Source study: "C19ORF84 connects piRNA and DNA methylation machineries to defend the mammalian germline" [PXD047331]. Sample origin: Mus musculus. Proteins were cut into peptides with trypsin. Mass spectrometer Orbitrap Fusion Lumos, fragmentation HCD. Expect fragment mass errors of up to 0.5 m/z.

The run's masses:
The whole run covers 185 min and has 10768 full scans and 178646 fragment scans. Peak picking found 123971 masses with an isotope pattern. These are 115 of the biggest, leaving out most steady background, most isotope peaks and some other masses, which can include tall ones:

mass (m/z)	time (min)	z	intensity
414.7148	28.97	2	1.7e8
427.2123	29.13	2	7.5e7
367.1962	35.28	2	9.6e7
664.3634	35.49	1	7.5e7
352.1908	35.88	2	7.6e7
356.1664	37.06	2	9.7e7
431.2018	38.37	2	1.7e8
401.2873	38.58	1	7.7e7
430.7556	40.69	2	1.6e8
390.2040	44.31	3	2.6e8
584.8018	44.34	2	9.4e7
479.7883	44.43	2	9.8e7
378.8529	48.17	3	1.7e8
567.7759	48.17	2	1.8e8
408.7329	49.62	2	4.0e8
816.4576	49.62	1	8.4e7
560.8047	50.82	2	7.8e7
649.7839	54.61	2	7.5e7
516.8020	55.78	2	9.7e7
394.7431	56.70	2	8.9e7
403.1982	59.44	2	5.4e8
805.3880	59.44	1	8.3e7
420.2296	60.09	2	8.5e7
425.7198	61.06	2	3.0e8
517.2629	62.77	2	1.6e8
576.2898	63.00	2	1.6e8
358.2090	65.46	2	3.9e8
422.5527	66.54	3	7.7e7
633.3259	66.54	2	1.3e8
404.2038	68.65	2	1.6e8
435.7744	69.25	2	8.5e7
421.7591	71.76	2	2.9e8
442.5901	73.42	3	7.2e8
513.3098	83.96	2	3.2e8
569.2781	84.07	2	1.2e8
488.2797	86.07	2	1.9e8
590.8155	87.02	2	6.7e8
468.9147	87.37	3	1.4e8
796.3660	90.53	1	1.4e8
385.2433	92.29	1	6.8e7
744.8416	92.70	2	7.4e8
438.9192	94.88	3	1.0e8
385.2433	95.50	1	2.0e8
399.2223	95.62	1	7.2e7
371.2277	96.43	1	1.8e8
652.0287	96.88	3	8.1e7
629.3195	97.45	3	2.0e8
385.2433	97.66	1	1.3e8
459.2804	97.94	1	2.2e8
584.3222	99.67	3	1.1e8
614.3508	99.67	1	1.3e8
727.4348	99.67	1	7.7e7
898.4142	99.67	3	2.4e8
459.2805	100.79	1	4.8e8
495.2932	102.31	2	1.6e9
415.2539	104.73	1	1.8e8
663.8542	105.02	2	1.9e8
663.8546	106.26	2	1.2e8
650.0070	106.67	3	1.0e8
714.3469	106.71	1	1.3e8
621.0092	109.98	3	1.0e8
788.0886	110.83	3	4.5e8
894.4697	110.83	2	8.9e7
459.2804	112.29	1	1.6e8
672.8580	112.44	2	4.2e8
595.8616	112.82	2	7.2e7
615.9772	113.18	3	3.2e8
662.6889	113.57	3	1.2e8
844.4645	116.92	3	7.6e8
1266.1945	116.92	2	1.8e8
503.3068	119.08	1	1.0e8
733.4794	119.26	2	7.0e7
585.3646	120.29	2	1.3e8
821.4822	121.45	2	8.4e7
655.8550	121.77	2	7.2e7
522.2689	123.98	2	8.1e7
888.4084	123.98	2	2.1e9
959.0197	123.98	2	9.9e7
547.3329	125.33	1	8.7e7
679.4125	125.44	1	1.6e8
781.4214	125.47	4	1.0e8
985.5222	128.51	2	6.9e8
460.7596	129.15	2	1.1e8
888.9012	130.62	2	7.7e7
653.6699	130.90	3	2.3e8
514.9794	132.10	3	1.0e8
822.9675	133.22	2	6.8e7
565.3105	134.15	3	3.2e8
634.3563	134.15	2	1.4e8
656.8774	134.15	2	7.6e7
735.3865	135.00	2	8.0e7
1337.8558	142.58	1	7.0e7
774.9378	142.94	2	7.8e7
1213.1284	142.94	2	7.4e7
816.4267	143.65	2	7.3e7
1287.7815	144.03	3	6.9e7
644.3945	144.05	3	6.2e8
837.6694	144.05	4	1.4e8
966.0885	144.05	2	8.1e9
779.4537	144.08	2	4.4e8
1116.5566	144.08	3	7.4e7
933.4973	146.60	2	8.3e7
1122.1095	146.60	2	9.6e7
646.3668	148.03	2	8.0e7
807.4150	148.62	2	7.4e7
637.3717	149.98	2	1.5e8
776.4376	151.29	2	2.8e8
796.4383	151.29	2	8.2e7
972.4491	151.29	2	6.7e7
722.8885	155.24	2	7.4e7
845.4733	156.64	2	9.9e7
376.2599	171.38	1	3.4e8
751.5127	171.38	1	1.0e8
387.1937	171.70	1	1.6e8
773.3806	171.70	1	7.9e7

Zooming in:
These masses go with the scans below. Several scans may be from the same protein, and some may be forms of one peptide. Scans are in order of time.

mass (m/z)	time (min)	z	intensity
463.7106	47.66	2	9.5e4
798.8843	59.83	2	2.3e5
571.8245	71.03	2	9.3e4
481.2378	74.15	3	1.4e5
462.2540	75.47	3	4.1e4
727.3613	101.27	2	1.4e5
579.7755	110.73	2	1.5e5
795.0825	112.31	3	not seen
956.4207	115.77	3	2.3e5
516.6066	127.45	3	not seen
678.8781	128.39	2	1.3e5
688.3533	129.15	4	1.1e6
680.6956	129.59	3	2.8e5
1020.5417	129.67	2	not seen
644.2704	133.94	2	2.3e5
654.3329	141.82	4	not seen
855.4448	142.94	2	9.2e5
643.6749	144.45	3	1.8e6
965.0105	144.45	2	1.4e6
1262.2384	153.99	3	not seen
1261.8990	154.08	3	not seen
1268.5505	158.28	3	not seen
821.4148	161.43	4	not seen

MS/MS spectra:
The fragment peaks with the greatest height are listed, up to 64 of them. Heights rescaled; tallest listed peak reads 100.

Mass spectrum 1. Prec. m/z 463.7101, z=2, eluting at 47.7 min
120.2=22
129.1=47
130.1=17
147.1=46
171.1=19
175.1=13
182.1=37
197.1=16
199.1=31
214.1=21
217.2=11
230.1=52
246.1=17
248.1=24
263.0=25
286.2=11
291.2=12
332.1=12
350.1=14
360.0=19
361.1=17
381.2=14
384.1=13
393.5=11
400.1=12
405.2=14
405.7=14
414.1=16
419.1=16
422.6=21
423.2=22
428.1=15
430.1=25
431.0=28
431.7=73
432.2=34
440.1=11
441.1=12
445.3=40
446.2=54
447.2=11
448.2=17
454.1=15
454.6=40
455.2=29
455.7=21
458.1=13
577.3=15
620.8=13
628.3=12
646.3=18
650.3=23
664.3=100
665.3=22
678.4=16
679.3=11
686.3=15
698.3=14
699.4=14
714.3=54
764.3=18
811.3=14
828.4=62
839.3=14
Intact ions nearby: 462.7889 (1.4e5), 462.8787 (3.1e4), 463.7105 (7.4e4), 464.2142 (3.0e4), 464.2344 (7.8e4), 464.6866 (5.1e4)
Top candidate: DM(+15.99)SSELTK, firm, 99%
Peak labels: y1 147.1 | y2 248.1 | y5 577.3 | y6 664.3 | y7 811.3 | b2 263.0 | b3 350.1 | y1-H2O 129.1 | b3-H2O 332.1 | b4-H2O 419.1 | parent-H2O²⁺ 454.6 | y6 M+1 665.3

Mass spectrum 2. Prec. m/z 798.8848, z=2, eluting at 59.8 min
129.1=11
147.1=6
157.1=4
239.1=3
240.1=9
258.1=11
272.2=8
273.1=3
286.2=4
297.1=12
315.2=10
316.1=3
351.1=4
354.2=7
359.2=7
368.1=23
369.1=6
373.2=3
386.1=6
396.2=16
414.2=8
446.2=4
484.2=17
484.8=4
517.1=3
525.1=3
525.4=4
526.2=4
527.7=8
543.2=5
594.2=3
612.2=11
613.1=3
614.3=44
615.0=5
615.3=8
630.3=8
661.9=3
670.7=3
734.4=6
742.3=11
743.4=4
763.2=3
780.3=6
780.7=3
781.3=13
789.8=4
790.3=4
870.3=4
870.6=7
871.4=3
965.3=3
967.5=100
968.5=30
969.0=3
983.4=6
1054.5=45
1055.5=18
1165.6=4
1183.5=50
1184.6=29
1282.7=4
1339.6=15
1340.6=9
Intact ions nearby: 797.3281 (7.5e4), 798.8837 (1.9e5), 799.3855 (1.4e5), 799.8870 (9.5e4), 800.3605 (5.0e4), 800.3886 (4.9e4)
Top candidate: EQGVESPGAQPASSPR, firm, 99%
Peak labels: y2 272.2 | y3 359.2 | y4 446.2 | y5 517.1 | y6 614.3 | y7 742.3 | y9 870.6 | y10 967.5 | y10²⁺ 484.2 | y11 1054.5 | y11²⁺ 527.7 | y12 1183.5 | y13 1282.7 | y14 1339.6 | y15²⁺ 734.4 | b2 258.1 | b3 315.2 | b4 414.2 | b5 543.2 | b6 630.3 | b10 983.4 | y1-H2O 157.1 | y12-H2O 1165.6 | b2-H2O 240.1 | b3-H2O 297.1 | b4-H2O 396.2 | b5-NH3 526.2 | b6-H2O 612.2 | a4 386.1 | y7 M+1 743.4 | y9 M+1 871.4 | y10 M+1 968.5 | y11 M+1 1055.5 | y12 M+1 1184.6 | y14 M+1 1340.6

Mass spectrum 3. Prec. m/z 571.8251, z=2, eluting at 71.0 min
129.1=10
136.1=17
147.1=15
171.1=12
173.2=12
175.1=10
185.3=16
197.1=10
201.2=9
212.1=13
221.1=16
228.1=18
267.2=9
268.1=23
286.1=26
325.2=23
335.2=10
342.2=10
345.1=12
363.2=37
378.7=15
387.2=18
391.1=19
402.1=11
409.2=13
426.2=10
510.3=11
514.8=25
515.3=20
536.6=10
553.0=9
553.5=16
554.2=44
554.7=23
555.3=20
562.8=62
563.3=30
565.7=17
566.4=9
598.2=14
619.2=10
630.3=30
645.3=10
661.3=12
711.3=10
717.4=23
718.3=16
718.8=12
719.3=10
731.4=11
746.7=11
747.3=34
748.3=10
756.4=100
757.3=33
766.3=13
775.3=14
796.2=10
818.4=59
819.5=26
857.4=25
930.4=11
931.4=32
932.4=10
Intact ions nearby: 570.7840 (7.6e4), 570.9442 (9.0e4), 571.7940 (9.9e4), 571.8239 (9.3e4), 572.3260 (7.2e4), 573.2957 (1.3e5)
Top candidate: NPITSPVVTSK, firm, 99%
Peak labels: y1 147.1 | y3 335.2 | y5²⁺ 267.2 | y6 630.3 | y7 717.4 | y8 818.4 | y9 931.4 | y10²⁺ 514.8 | b2 212.1 | b3 325.2 | b4 426.2 | b4-NH3 409.2 | parent-H2O²⁺ 562.8 | y8 M+1 819.5 | y9 M+1 932.4

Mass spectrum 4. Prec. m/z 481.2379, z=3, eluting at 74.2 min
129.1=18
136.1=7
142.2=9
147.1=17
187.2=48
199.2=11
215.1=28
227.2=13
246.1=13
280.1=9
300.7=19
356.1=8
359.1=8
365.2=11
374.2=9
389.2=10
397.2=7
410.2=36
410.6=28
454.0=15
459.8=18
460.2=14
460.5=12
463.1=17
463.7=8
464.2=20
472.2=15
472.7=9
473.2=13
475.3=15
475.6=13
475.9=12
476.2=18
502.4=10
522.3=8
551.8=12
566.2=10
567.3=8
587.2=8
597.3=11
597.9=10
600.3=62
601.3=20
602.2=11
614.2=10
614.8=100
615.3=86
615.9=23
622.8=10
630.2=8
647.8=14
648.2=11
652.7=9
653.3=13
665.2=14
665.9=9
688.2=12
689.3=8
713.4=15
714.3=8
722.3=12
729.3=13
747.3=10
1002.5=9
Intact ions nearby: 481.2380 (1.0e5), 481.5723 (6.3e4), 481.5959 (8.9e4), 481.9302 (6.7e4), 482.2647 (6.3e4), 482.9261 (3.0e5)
Top candidate: M(+15.99)TEDHVLPELNK, firm, 99%
Peak labels: y1 147.1 | y3 374.2 | y5 600.3 | y5²⁺ 300.7 | y6 713.4 | y10²⁺ 597.3 | y11²⁺ 647.8 | b5 630.2 | b6 729.3 | b6²⁺ 365.2 | y1-H2O 129.1 | y5 M+1 601.3 | y6 M+1 714.3

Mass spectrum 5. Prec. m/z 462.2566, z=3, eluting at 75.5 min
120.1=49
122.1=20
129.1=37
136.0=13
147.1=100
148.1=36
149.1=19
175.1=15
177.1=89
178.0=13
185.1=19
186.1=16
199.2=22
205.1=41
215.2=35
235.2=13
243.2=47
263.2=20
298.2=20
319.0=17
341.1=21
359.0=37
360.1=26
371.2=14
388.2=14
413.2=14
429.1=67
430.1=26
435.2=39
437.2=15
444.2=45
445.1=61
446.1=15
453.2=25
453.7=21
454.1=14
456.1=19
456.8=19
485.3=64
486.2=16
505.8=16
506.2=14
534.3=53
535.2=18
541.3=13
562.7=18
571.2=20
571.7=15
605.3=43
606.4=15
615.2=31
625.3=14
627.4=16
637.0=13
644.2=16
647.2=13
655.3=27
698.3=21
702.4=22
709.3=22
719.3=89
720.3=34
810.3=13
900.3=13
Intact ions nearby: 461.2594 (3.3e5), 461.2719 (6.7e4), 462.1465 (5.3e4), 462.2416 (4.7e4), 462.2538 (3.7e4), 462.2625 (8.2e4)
Top candidate: unidentified

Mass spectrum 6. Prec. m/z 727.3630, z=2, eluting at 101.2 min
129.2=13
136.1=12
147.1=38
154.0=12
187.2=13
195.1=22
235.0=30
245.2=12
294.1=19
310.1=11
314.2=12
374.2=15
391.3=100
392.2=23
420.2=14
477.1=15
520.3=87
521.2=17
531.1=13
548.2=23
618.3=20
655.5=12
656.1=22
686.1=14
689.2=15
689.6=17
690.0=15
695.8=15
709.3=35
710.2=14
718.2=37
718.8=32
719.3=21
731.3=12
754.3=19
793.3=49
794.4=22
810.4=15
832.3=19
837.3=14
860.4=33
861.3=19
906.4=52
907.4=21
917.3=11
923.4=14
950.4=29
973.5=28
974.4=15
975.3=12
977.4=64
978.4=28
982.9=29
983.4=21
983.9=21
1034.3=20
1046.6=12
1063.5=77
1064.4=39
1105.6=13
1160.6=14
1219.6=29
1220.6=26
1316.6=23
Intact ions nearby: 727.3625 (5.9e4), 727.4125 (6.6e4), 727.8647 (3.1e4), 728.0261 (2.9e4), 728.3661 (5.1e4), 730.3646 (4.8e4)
Top candidate: SM(+15.99)NQAIC(+57.02)IPLYK, firm, 99%
Peak labels: y1 147.1 | y2 310.1 | y4 520.3 | y6 793.3 | y7 906.4 | y8 977.4 | y9 1105.6 | y10 1219.6 | b2 235.0 | b4 477.1 | b5 548.2 | b5-NH3 531.1 | b8-NH3 917.3 | parent-H2O²⁺ 718.2 | Imm-Y 136.1 | y4 M+1 521.2 | y6 M+1 794.4 | y7 M+1 907.4 | y8 M+1 978.4 | y10 M+1 1220.6

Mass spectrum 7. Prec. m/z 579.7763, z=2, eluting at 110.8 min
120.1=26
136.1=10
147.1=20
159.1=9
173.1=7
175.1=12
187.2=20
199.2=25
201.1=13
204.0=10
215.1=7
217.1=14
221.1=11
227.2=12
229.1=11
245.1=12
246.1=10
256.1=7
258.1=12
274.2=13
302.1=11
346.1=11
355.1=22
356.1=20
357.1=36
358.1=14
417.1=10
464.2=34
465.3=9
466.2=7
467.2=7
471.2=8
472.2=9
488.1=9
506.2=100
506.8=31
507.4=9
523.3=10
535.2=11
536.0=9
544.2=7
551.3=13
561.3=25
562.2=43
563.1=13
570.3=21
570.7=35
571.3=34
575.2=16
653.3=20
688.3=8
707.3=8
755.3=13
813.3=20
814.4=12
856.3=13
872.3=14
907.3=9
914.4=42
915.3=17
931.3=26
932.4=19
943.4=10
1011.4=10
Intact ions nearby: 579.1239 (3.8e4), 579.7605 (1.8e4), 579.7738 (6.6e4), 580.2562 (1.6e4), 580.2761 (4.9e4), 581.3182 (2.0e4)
Top candidate: FPTC(+57.02)FPSFR, fair, 75%
Peak labels: y1 175.1 | y4 506.2 | y6 813.3 | y7 914.4 | y8 1011.4 | b2 245.1 | b3 346.1 | b2-H2O 227.2 | b4-H2O 488.1 | a2 217.1 | y5 or b5 653.3 | parent-H2O²⁺ 570.7 | y6 M+1 814.4 | y7 M+1 915.3

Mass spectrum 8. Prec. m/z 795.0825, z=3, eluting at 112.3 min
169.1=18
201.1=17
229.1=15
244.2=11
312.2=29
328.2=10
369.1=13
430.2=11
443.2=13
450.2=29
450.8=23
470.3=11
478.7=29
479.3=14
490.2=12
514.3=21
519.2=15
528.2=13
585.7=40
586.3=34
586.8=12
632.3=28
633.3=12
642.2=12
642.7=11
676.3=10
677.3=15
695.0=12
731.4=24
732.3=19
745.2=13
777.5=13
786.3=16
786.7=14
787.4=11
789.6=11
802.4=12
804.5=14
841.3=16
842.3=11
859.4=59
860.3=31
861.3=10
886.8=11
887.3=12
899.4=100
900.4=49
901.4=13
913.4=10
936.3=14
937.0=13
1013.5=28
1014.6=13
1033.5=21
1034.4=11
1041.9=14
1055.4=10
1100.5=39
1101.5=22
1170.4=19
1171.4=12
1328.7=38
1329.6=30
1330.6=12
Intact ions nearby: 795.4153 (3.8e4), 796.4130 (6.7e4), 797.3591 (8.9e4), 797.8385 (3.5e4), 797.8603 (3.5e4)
Top candidate: FLHM(+15.99)LSNPVDLSNPAVISSTPK, firm, 99%
Peak labels: y2 244.2 | y5 519.2 | y6 632.3 | y7 731.4 | y8 802.4 | y9 899.4 | y9²⁺ 450.2 | y10 1013.5 | y11 1100.5 | y13 1328.7 | b6 745.2 | b7 859.4 | b7²⁺ 430.2 | b8²⁺ 478.7 | b9 1055.4 | b10 1170.4 | b10²⁺ 585.7 | b11²⁺ 642.2 | b7-H2O 841.3 | b9²⁺ or b4-NH3 528.2 | y6 M+1 633.3 | b7 M+1 860.3 | y9 M+1 900.4 | y10 M+1 1014.6 | y11 M+1 1101.5 | b10 M+1 1171.4 | y13 M+1 1329.6

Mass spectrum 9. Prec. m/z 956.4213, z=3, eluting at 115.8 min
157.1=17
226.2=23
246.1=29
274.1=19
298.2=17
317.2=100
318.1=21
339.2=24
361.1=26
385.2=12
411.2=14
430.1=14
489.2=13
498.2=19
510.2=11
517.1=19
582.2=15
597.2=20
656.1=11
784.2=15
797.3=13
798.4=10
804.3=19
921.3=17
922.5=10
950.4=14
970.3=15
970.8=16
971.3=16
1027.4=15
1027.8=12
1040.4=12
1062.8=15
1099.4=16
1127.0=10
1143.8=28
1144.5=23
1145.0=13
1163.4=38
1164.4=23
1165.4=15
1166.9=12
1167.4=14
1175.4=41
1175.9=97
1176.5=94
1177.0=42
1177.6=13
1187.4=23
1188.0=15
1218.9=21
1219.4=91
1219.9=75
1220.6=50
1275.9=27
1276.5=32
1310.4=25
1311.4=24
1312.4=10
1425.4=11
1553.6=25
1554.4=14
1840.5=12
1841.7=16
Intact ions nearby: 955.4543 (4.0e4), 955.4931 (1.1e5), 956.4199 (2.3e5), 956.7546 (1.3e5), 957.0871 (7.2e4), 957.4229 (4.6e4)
Top candidate: GVC(+57.02)ISPEAIVTADGADFPM(+15.99)DSSTGHC(+57.02)R as its M+1 isotope, good, 95%
Peak labels: y7 804.3 | y10 1163.4 | y10²⁺ 582.2 | y11 1310.4 | y11²⁺ 656.1 | y12 1425.4 | y14 1553.6 | y17 1840.5 | y17²⁺ 921.3 | y18²⁺ 970.8 | y19²⁺ 1027.4 | y20²⁺ 1062.8 | y21²⁺ 1127.0 | y22²⁺ 1175.9 | y22³⁺ 784.2 | y23²⁺ 1219.4 | y24²⁺ 1275.9 | b2 157.1 | b3 317.2 | b4 430.1 | b5 517.1 | a5 489.2 | parent-H2O³⁺ 950.4 | y10 M+1 1164.4 | y11 M+1 1311.4 | y14 M+1 1554.4 | y17 M+1 1841.7

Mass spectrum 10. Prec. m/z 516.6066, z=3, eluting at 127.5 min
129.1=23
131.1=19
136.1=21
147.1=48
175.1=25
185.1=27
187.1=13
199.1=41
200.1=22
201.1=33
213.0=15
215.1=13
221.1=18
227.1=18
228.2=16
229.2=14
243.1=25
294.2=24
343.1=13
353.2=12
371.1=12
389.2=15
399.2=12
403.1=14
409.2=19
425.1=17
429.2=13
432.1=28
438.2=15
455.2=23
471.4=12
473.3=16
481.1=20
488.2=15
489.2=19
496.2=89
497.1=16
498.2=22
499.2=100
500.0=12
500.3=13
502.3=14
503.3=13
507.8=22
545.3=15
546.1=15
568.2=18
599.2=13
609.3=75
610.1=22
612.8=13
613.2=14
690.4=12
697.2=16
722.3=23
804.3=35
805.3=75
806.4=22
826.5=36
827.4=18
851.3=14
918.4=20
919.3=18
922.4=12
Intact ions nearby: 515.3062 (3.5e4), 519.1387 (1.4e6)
Top candidate: VLNQLEELLSDM(+15.99)K, firm, 99%
Peak labels: y1 147.1 | y2 294.2 | y3 409.2 | y4 496.2 | y5 609.3 | y6 722.3 | b4 455.2 | b7 826.5 | y1-H2O 129.1 | b4-NH3 438.2 | a2 185.1 | y4 M+1 497.1 | y5 M+1 610.1 | b7 M+1 827.4

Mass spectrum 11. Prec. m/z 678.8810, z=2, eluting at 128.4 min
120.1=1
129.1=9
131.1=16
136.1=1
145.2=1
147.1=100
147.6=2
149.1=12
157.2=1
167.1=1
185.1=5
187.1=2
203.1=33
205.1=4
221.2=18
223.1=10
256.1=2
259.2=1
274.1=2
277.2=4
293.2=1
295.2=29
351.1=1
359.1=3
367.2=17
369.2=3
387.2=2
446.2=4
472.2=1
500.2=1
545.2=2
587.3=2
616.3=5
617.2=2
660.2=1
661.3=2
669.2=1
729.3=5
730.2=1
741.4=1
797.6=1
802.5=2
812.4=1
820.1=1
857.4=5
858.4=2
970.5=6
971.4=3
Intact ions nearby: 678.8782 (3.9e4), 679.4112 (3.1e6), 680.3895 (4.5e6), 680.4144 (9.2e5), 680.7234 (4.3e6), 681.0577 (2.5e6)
Top candidate: N(+0.98)GTILQLAVSPSR, good, 90%
Peak labels: y4 446.2 | y5 545.2 | y6 616.3 | y7 729.3 | y8 857.4 | b3 274.1 | b7 741.4 | b8 812.4 | b4-H2O 369.2 | y6 M+1 617.2 | y7 M+1 730.2 | y8 M+1 858.4

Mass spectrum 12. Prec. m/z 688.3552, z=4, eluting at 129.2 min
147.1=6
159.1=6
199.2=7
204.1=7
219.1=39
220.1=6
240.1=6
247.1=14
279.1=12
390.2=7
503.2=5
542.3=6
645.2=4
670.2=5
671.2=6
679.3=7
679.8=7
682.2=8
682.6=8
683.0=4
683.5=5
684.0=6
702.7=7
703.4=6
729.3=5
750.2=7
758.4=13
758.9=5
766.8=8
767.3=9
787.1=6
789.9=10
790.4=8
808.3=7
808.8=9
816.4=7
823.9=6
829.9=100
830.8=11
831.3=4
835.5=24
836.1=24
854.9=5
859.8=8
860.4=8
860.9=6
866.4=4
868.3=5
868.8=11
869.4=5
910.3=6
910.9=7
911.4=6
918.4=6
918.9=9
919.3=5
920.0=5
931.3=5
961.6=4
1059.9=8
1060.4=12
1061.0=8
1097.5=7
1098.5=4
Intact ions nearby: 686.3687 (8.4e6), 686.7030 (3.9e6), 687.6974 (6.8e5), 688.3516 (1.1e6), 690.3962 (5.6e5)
Top candidate: FVQEKPTTTSVQDEFM(+15.99)HLLLWGK, firm, 99%
Peak labels: y1 147.1 | y2 204.1 | y3 390.2 | y4 503.2 | y7 866.4 | y12²⁺ 767.3 | y13²⁺ 816.4 | y18²⁺ 1060.4 | y21³⁺ 835.5 | b2 247.1 | b8 931.3 | b15²⁺ 869.4 | a2 219.1 | y12-NH3²⁺ or y12-H2O²⁺ 758.4 | y22³⁺ or b22³⁺ 868.8 | Imm-W 159.1

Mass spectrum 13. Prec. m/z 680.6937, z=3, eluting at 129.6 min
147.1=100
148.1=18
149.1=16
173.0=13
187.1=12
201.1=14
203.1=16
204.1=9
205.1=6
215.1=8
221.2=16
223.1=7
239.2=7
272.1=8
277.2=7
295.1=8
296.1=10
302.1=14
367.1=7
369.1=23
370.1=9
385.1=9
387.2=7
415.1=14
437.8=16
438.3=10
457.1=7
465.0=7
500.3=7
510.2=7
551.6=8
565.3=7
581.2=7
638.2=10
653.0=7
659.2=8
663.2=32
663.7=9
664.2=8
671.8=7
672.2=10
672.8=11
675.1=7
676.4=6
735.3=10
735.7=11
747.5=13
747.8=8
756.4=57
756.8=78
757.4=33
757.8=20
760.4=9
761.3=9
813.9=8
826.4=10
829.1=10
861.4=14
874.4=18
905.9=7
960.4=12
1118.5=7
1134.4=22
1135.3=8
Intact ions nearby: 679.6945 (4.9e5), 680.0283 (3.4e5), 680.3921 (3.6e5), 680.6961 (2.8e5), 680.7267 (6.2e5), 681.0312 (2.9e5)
Top candidate: SLAILESM(+15.99)VLNSQSLYQK, firm, 99%
Peak labels: y1 147.1 | y3 438.3 | y11²⁺ 663.7 | b2 201.1 | b3 272.1 | b4 385.1 | b8 861.4 | b9 960.4 | b16-H2O²⁺ 874.4 | a2 173.0 | y5 or b12²⁺ 638.2

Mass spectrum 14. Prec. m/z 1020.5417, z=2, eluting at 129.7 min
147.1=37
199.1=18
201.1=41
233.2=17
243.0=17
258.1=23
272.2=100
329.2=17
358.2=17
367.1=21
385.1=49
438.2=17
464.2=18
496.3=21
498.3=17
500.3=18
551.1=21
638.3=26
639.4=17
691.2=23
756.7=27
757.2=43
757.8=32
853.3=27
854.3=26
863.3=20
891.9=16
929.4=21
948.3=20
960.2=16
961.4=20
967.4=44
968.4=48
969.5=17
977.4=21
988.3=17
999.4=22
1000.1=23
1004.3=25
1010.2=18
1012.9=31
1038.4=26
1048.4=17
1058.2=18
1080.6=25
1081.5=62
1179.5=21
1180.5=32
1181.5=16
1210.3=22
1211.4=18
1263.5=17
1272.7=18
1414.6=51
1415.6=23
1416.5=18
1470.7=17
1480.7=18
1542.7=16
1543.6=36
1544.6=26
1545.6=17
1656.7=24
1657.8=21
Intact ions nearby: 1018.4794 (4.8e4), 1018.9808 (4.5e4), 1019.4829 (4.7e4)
Same neutral mass as scan 13, at another charge and at about the same time. The peaks in common include scan 13's b2, b3, b4, y1 and y3.
Top candidate: SLAILESM(+15.99)VLNSQSLYQK, firm, 99%
Peak labels: y1 147.1 | y3 438.2 | y4 551.1 | y5 638.3 | y7 853.3 | y8 967.4 | y9 1080.6 | y10 1179.5 | y13 1542.7 | b2 201.1 | b3 272.2 | b4 385.1 | b5 498.3 | y2-NH3 258.1 | b4-H2O 367.1

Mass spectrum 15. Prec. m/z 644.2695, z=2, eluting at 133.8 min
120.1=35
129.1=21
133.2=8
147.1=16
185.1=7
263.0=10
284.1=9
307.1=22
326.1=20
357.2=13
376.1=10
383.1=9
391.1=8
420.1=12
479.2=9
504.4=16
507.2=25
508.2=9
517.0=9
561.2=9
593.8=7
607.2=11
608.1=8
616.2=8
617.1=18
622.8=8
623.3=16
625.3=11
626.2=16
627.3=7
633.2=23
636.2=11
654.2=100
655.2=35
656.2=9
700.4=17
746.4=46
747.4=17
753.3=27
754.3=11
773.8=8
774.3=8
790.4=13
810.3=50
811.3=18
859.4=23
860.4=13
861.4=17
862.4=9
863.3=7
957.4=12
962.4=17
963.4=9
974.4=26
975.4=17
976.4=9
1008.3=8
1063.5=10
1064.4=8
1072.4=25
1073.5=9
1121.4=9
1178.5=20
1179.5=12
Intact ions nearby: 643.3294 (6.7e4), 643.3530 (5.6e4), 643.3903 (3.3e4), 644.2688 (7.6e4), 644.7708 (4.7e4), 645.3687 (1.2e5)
Top candidate: no peptide assigned

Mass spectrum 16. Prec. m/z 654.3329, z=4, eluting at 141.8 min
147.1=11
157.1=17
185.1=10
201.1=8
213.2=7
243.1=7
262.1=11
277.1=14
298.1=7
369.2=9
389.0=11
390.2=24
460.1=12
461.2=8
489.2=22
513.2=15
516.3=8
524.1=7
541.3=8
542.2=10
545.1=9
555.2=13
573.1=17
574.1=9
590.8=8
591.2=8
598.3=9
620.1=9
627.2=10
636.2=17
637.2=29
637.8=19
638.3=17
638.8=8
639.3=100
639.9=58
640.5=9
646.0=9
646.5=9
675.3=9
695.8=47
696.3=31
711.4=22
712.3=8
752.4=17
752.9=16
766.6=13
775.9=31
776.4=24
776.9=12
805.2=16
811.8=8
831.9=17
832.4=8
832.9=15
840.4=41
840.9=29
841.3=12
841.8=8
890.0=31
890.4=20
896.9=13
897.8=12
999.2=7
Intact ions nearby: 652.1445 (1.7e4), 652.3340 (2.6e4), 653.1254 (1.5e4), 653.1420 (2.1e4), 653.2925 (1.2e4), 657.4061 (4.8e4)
Top candidate: FNNLEGFLEEFADISKEDQIKK, firm, 99%
Peak labels: y1 147.1 | y4 516.3 | y11²⁺ 637.8 | y12²⁺ 711.4 | y13²⁺ 775.9 | y14²⁺ 840.4 | y15²⁺ 896.9 | y17²⁺ 999.2 | b2 262.1 | b4 489.2 | b6 675.3

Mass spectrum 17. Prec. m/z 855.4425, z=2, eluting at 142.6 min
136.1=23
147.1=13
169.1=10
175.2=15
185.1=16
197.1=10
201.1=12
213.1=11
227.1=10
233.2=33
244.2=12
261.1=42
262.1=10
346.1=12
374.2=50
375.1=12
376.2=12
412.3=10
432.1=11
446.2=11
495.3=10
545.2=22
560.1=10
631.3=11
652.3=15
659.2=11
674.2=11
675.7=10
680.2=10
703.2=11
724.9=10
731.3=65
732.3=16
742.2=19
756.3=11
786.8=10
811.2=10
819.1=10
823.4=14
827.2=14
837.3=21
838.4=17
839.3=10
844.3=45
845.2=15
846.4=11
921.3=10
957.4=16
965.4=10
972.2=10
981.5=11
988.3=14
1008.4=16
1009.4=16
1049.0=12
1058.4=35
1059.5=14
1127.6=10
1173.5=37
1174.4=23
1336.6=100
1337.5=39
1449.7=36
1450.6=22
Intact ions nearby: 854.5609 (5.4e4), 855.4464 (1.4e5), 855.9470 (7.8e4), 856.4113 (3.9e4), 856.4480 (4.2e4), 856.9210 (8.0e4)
Top candidate: M(+15.99)LLYDTLLGELQER, firm, 99%
Peak labels: y1 175.2 | y3 432.1 | y4 545.2 | y5 674.2 | y6 731.3 | y7 844.3 | y8 957.4 | y9 1058.4 | y10 1173.5 | y11 1336.6 | y12 1449.7 | b2 261.1 | b3 374.2 | b5 652.3 | a2 233.2 | a3 346.1 | a9 1008.4 | Imm-Y 136.1 | b3 M+1 375.1 | y6 M+1 732.3 | y7 M+1 845.2 | y9 M+1 1059.5 | y10 M+1 1174.4 | y11 M+1 1337.5 | y12 M+1 1450.6

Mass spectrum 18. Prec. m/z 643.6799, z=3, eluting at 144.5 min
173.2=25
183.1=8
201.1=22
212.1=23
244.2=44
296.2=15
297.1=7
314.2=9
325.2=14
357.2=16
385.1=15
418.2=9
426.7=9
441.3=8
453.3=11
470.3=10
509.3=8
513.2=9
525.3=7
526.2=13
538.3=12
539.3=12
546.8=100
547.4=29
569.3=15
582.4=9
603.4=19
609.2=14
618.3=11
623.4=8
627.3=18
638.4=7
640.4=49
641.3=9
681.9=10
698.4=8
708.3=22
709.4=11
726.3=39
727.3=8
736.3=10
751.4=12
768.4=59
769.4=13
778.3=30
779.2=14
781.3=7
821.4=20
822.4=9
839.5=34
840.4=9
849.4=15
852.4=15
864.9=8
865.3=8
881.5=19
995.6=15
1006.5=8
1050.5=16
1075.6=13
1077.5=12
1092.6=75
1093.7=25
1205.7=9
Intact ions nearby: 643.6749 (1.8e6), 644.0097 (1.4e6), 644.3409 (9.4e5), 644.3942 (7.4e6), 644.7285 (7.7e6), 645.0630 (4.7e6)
Top candidate: TVPLTQVLEAVC(+57.02)TVENR, good, 90%
Peak labels: y3 418.2 | y5 618.3 | y6 778.3 | y9 1077.5 | y15²⁺ 865.3 | b2 201.1 | b6 640.4 | b8 852.4 | b8²⁺ 426.7 | b15²⁺ 821.4 | b2-H2O 183.1 | b6-NH3 623.4 | a2 173.2 | b6 M+1 641.3 | y6 M+1 779.2

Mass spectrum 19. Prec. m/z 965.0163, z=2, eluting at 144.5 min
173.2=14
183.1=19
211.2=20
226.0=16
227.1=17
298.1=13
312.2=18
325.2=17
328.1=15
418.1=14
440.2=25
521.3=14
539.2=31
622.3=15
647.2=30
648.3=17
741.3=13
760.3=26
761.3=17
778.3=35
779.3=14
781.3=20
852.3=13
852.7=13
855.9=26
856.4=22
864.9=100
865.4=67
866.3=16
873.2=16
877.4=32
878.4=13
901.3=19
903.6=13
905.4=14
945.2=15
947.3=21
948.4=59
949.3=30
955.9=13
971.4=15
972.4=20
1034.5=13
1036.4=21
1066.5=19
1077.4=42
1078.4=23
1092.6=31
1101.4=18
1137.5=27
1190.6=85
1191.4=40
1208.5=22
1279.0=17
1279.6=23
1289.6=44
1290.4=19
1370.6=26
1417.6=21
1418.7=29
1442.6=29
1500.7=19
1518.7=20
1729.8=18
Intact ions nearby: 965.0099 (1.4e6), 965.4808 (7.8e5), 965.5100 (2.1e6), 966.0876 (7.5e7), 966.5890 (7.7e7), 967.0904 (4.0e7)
Same neutral mass as scan 18, in a different charge state and at about the same time. The peaks in common include that scan's y3, y6, y9 and y15²⁺.
Top candidate: TVPLTQVLEAVC(+57.02)TVENR, good, 90%
Peak labels: y3 418.1 | y6 778.3 | y7 877.4 | y8 948.4 | y9 1077.4 | y9²⁺ 539.2 | y10 1190.6 | y11 1289.6 | y12 1417.6 | y13 1518.7 | y15²⁺ 864.9 | b3 298.1 | y6-H2O 760.3 | y13-H2O 1500.7 | b2-H2O 183.1 | b6-H2O 622.3 | b10-H2O 1034.5 | a2 173.2 | parent-H2O²⁺ 955.9 | y6 M+1 779.3 | y7 M+1 878.4 | y8 M+1 949.3 | y9 M+1 1078.4 | y10 M+1 1191.4 | y11 M+1 1290.4

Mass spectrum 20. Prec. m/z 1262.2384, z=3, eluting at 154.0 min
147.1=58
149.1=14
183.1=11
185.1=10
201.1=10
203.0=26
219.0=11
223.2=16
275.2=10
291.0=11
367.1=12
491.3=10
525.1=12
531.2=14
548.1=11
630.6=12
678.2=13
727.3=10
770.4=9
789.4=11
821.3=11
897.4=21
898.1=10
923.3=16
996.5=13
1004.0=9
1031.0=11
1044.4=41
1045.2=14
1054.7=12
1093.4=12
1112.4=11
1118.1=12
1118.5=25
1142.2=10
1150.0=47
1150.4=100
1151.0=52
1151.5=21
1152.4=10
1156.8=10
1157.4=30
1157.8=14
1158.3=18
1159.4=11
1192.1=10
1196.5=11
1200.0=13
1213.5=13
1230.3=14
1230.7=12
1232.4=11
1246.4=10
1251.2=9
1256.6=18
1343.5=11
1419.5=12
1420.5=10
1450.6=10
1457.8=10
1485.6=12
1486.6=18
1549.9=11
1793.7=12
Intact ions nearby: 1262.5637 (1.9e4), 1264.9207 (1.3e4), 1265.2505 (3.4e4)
Top candidate: DTVNLYTTSGC(+57.02)LC(+57.02)PPLTVNEEYVIM(+15.99)GYEDEER as its M+1 isotope, good, 85%
Peak labels: y4 548.1 | y7 897.4 | y8 1044.4 | y9 1157.4 | y10 1256.6 | y16²⁺ 996.5 | y19²⁺ 1150.4 | y20²⁺ 1230.3 | b13 1485.6 | b20²⁺ 1118.5 | y4-NH3 531.2 | b7-H2O 789.4 | y8 M+1 1045.2

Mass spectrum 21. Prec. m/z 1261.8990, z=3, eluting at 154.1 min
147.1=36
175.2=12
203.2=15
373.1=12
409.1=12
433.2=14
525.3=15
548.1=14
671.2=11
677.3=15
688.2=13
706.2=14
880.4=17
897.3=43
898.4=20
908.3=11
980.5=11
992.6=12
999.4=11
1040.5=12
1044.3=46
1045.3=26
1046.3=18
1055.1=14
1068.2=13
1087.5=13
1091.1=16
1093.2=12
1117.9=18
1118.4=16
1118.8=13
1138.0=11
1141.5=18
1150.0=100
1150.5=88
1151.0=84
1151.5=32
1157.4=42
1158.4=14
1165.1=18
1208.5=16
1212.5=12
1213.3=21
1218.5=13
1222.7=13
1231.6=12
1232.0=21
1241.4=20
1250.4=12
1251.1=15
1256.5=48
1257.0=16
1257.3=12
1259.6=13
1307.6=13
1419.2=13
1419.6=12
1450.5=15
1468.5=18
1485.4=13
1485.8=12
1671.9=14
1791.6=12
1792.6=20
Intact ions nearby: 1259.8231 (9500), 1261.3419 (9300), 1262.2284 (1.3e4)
Top candidate: DTVNLYTTSGC(+57.02)LC(+57.02)PPLTVNEEYVIM(+15.99)GYEDEER, good, 90%
Peak labels: y3 433.2 | y4 548.1 | y5 677.3 | y7 897.3 | y8 1044.3 | y9 1157.4 | y10 1256.5 | y11 1419.6 | y14 1791.6 | y19²⁺ 1150.0 | b6 706.2 | b8 908.3 | b11 1212.5 | b13 1485.4 | b16 1792.6 | b20²⁺ 1118.4 | b5-H2O 525.3 | b6-H2O 688.2 | b12-H2O 1307.6 | b13-NH3 1468.5 | a8 880.4 | y7 M+1 898.4 | y8 M+1 1045.3 | y9 M+1 1158.4

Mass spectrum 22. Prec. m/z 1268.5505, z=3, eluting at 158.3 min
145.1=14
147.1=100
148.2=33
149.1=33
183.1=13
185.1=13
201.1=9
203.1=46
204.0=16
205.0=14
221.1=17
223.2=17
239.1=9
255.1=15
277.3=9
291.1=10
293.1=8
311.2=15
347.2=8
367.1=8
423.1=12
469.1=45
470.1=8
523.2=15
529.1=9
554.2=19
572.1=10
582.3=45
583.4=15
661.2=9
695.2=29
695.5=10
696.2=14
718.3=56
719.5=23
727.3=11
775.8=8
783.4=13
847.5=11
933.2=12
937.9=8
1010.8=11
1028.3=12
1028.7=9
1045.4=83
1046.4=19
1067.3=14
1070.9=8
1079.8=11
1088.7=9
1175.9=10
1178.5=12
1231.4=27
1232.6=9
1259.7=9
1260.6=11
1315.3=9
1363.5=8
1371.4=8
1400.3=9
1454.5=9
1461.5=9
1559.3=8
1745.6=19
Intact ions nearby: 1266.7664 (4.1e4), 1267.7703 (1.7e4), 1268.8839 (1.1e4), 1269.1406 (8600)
Top candidate: (-17.03)-QLEDILSTYC(+57.02)VDNNQGGPAEEGAQGEPTEPEDTEK, good, 90%
Peak labels: y1 147.1 | y5²⁺ 311.2 | y6 718.3 | y9 1045.4 | y9²⁺ 523.2 | y11 1231.4 | y16 1745.6 | y27²⁺ 1461.5 | b4 469.1 | b5 582.3 | b6 695.2 | a5 554.2 | a10 or b22-H2O²⁺ 1178.5 | b4 M+1 470.1 | b5 M+1 583.4 | y11 M+1 1232.6

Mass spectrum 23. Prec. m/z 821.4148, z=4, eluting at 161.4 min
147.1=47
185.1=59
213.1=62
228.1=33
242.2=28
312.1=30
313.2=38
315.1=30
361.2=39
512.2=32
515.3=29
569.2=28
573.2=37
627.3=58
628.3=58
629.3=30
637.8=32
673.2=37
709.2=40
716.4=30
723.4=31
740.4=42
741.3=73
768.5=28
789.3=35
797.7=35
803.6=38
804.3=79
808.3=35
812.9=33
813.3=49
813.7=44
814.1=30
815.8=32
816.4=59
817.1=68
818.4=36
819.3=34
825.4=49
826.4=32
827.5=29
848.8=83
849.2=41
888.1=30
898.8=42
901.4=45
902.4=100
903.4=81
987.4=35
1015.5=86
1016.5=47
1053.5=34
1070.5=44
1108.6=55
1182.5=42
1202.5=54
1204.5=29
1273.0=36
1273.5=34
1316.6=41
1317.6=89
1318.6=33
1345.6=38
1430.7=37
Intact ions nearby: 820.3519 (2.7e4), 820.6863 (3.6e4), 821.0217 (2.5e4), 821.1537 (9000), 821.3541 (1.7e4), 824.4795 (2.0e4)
Top candidate: ALQSNILPFC(+57.02)DEVM(+15.99)QLLLENLGNENVHR, good, 90%
Peak labels: y2 312.1 | y6 768.5 | y7 825.4 | y15²⁺ 898.8 | y18²⁺ 1070.5 | b2 185.1 | b3 313.2 | b6 627.3 | b7 740.4 | parent-H2O⁴⁺ 817.1 | y7 M+1 826.4

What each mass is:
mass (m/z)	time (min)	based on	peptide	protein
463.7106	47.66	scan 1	DM(+15.99)SSELTK	Elmo2
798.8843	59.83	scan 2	EQGVESPGAQPASSPR	Txlna
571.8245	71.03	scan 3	NPITSPVVTSK	Hmgcr
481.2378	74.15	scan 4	M(+15.99)TEDHVLPELNK	Anapc4
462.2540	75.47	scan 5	unlabelled	-
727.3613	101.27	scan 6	SM(+15.99)NQAIC(+57.02)IPLYK	Anapc4
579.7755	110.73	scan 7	FPTC(+57.02)FPSFR (uncertain)	Anapc4, if the peptide is right
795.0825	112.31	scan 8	FLHM(+15.99)LSNPVDLSNPAVISSTPK	Ralgapb
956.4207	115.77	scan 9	GVC(+57.02)ISPEAIVTADGADFPM(+15.99)DSSTGHC(+57.02)R as its M+1 isotope	Frzb
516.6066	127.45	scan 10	VLNQLEELLSDM(+15.99)K	Chd5
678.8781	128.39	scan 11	N(+0.98)GTILQLAVSPSR	Elmo2
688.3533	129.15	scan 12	FVQEKPTTTSVQDEFM(+15.99)HLLLWGK	Anapc4
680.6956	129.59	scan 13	SLAILESM(+15.99)VLNSQSLYQK	Elmo2
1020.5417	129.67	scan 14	SLAILESM(+15.99)VLNSQSLYQK	Elmo2
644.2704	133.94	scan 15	unlabelled	-
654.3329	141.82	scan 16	FNNLEGFLEEFADISKEDQIKK	Chd5
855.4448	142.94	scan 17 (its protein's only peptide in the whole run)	M(+15.99)LLYDTLLGELQER	Brms1 (rests on one peptide)
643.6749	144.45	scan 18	TVPLTQVLEAVC(+57.02)TVENR	Dnmt3c
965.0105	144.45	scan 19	TVPLTQVLEAVC(+57.02)TVENR	Dnmt3c
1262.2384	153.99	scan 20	DTVNLYTTSGC(+57.02)LC(+57.02)PPLTVNEEYVIM(+15.99)GYEDEER as its M+1 isotope	Frzb
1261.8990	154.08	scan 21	DTVNLYTTSGC(+57.02)LC(+57.02)PPLTVNEEYVIM(+15.99)GYEDEER	Frzb
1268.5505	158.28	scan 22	(-17.03)-QLEDILSTYC(+57.02)VDNNQGGPAEEGAQGEPTEPEDTEK	Txlna
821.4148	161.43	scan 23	ALQSNILPFC(+57.02)DEVM(+15.99)QLLLENLGNENVHR	Kpnb1

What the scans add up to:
- Scans 1, 11, 13 and 14: 3 peptides of Engulfment and cell motility protein 2 (Elmo2, Q8BHL5). These scans cover residues 71-83, 193-210 and 681-688 of its 732 residues.
- Scans 2 and 22: 2 peptides of Alpha-taxilin (Txlna, Q6PAM1). These scans cover residues 77-111 and 510-525 of its 554 residues.
- Scans 4, 6 and 12: 3 peptides of Anaphase-promoting complex subunit 4 (Anapc4, Q91W96). These scans cover residues 290-312, 428-439 and 547-558 of its 807 residues. Scan 7 may belong here too.
- Scans 9, 20 and 21: 2 peptides of Secreted frizzled-related protein 3 (Frzb, P97401). These scans cover residues 145-171 and 233-264 of its 323 residues.
- Scans 10 and 16: 2 peptides of Chromodomain-helicase-DNA-binding protein 5 (Chd5, A2A8L1). These scans cover residues 900-921 and 1858-1870 of its 1946 residues.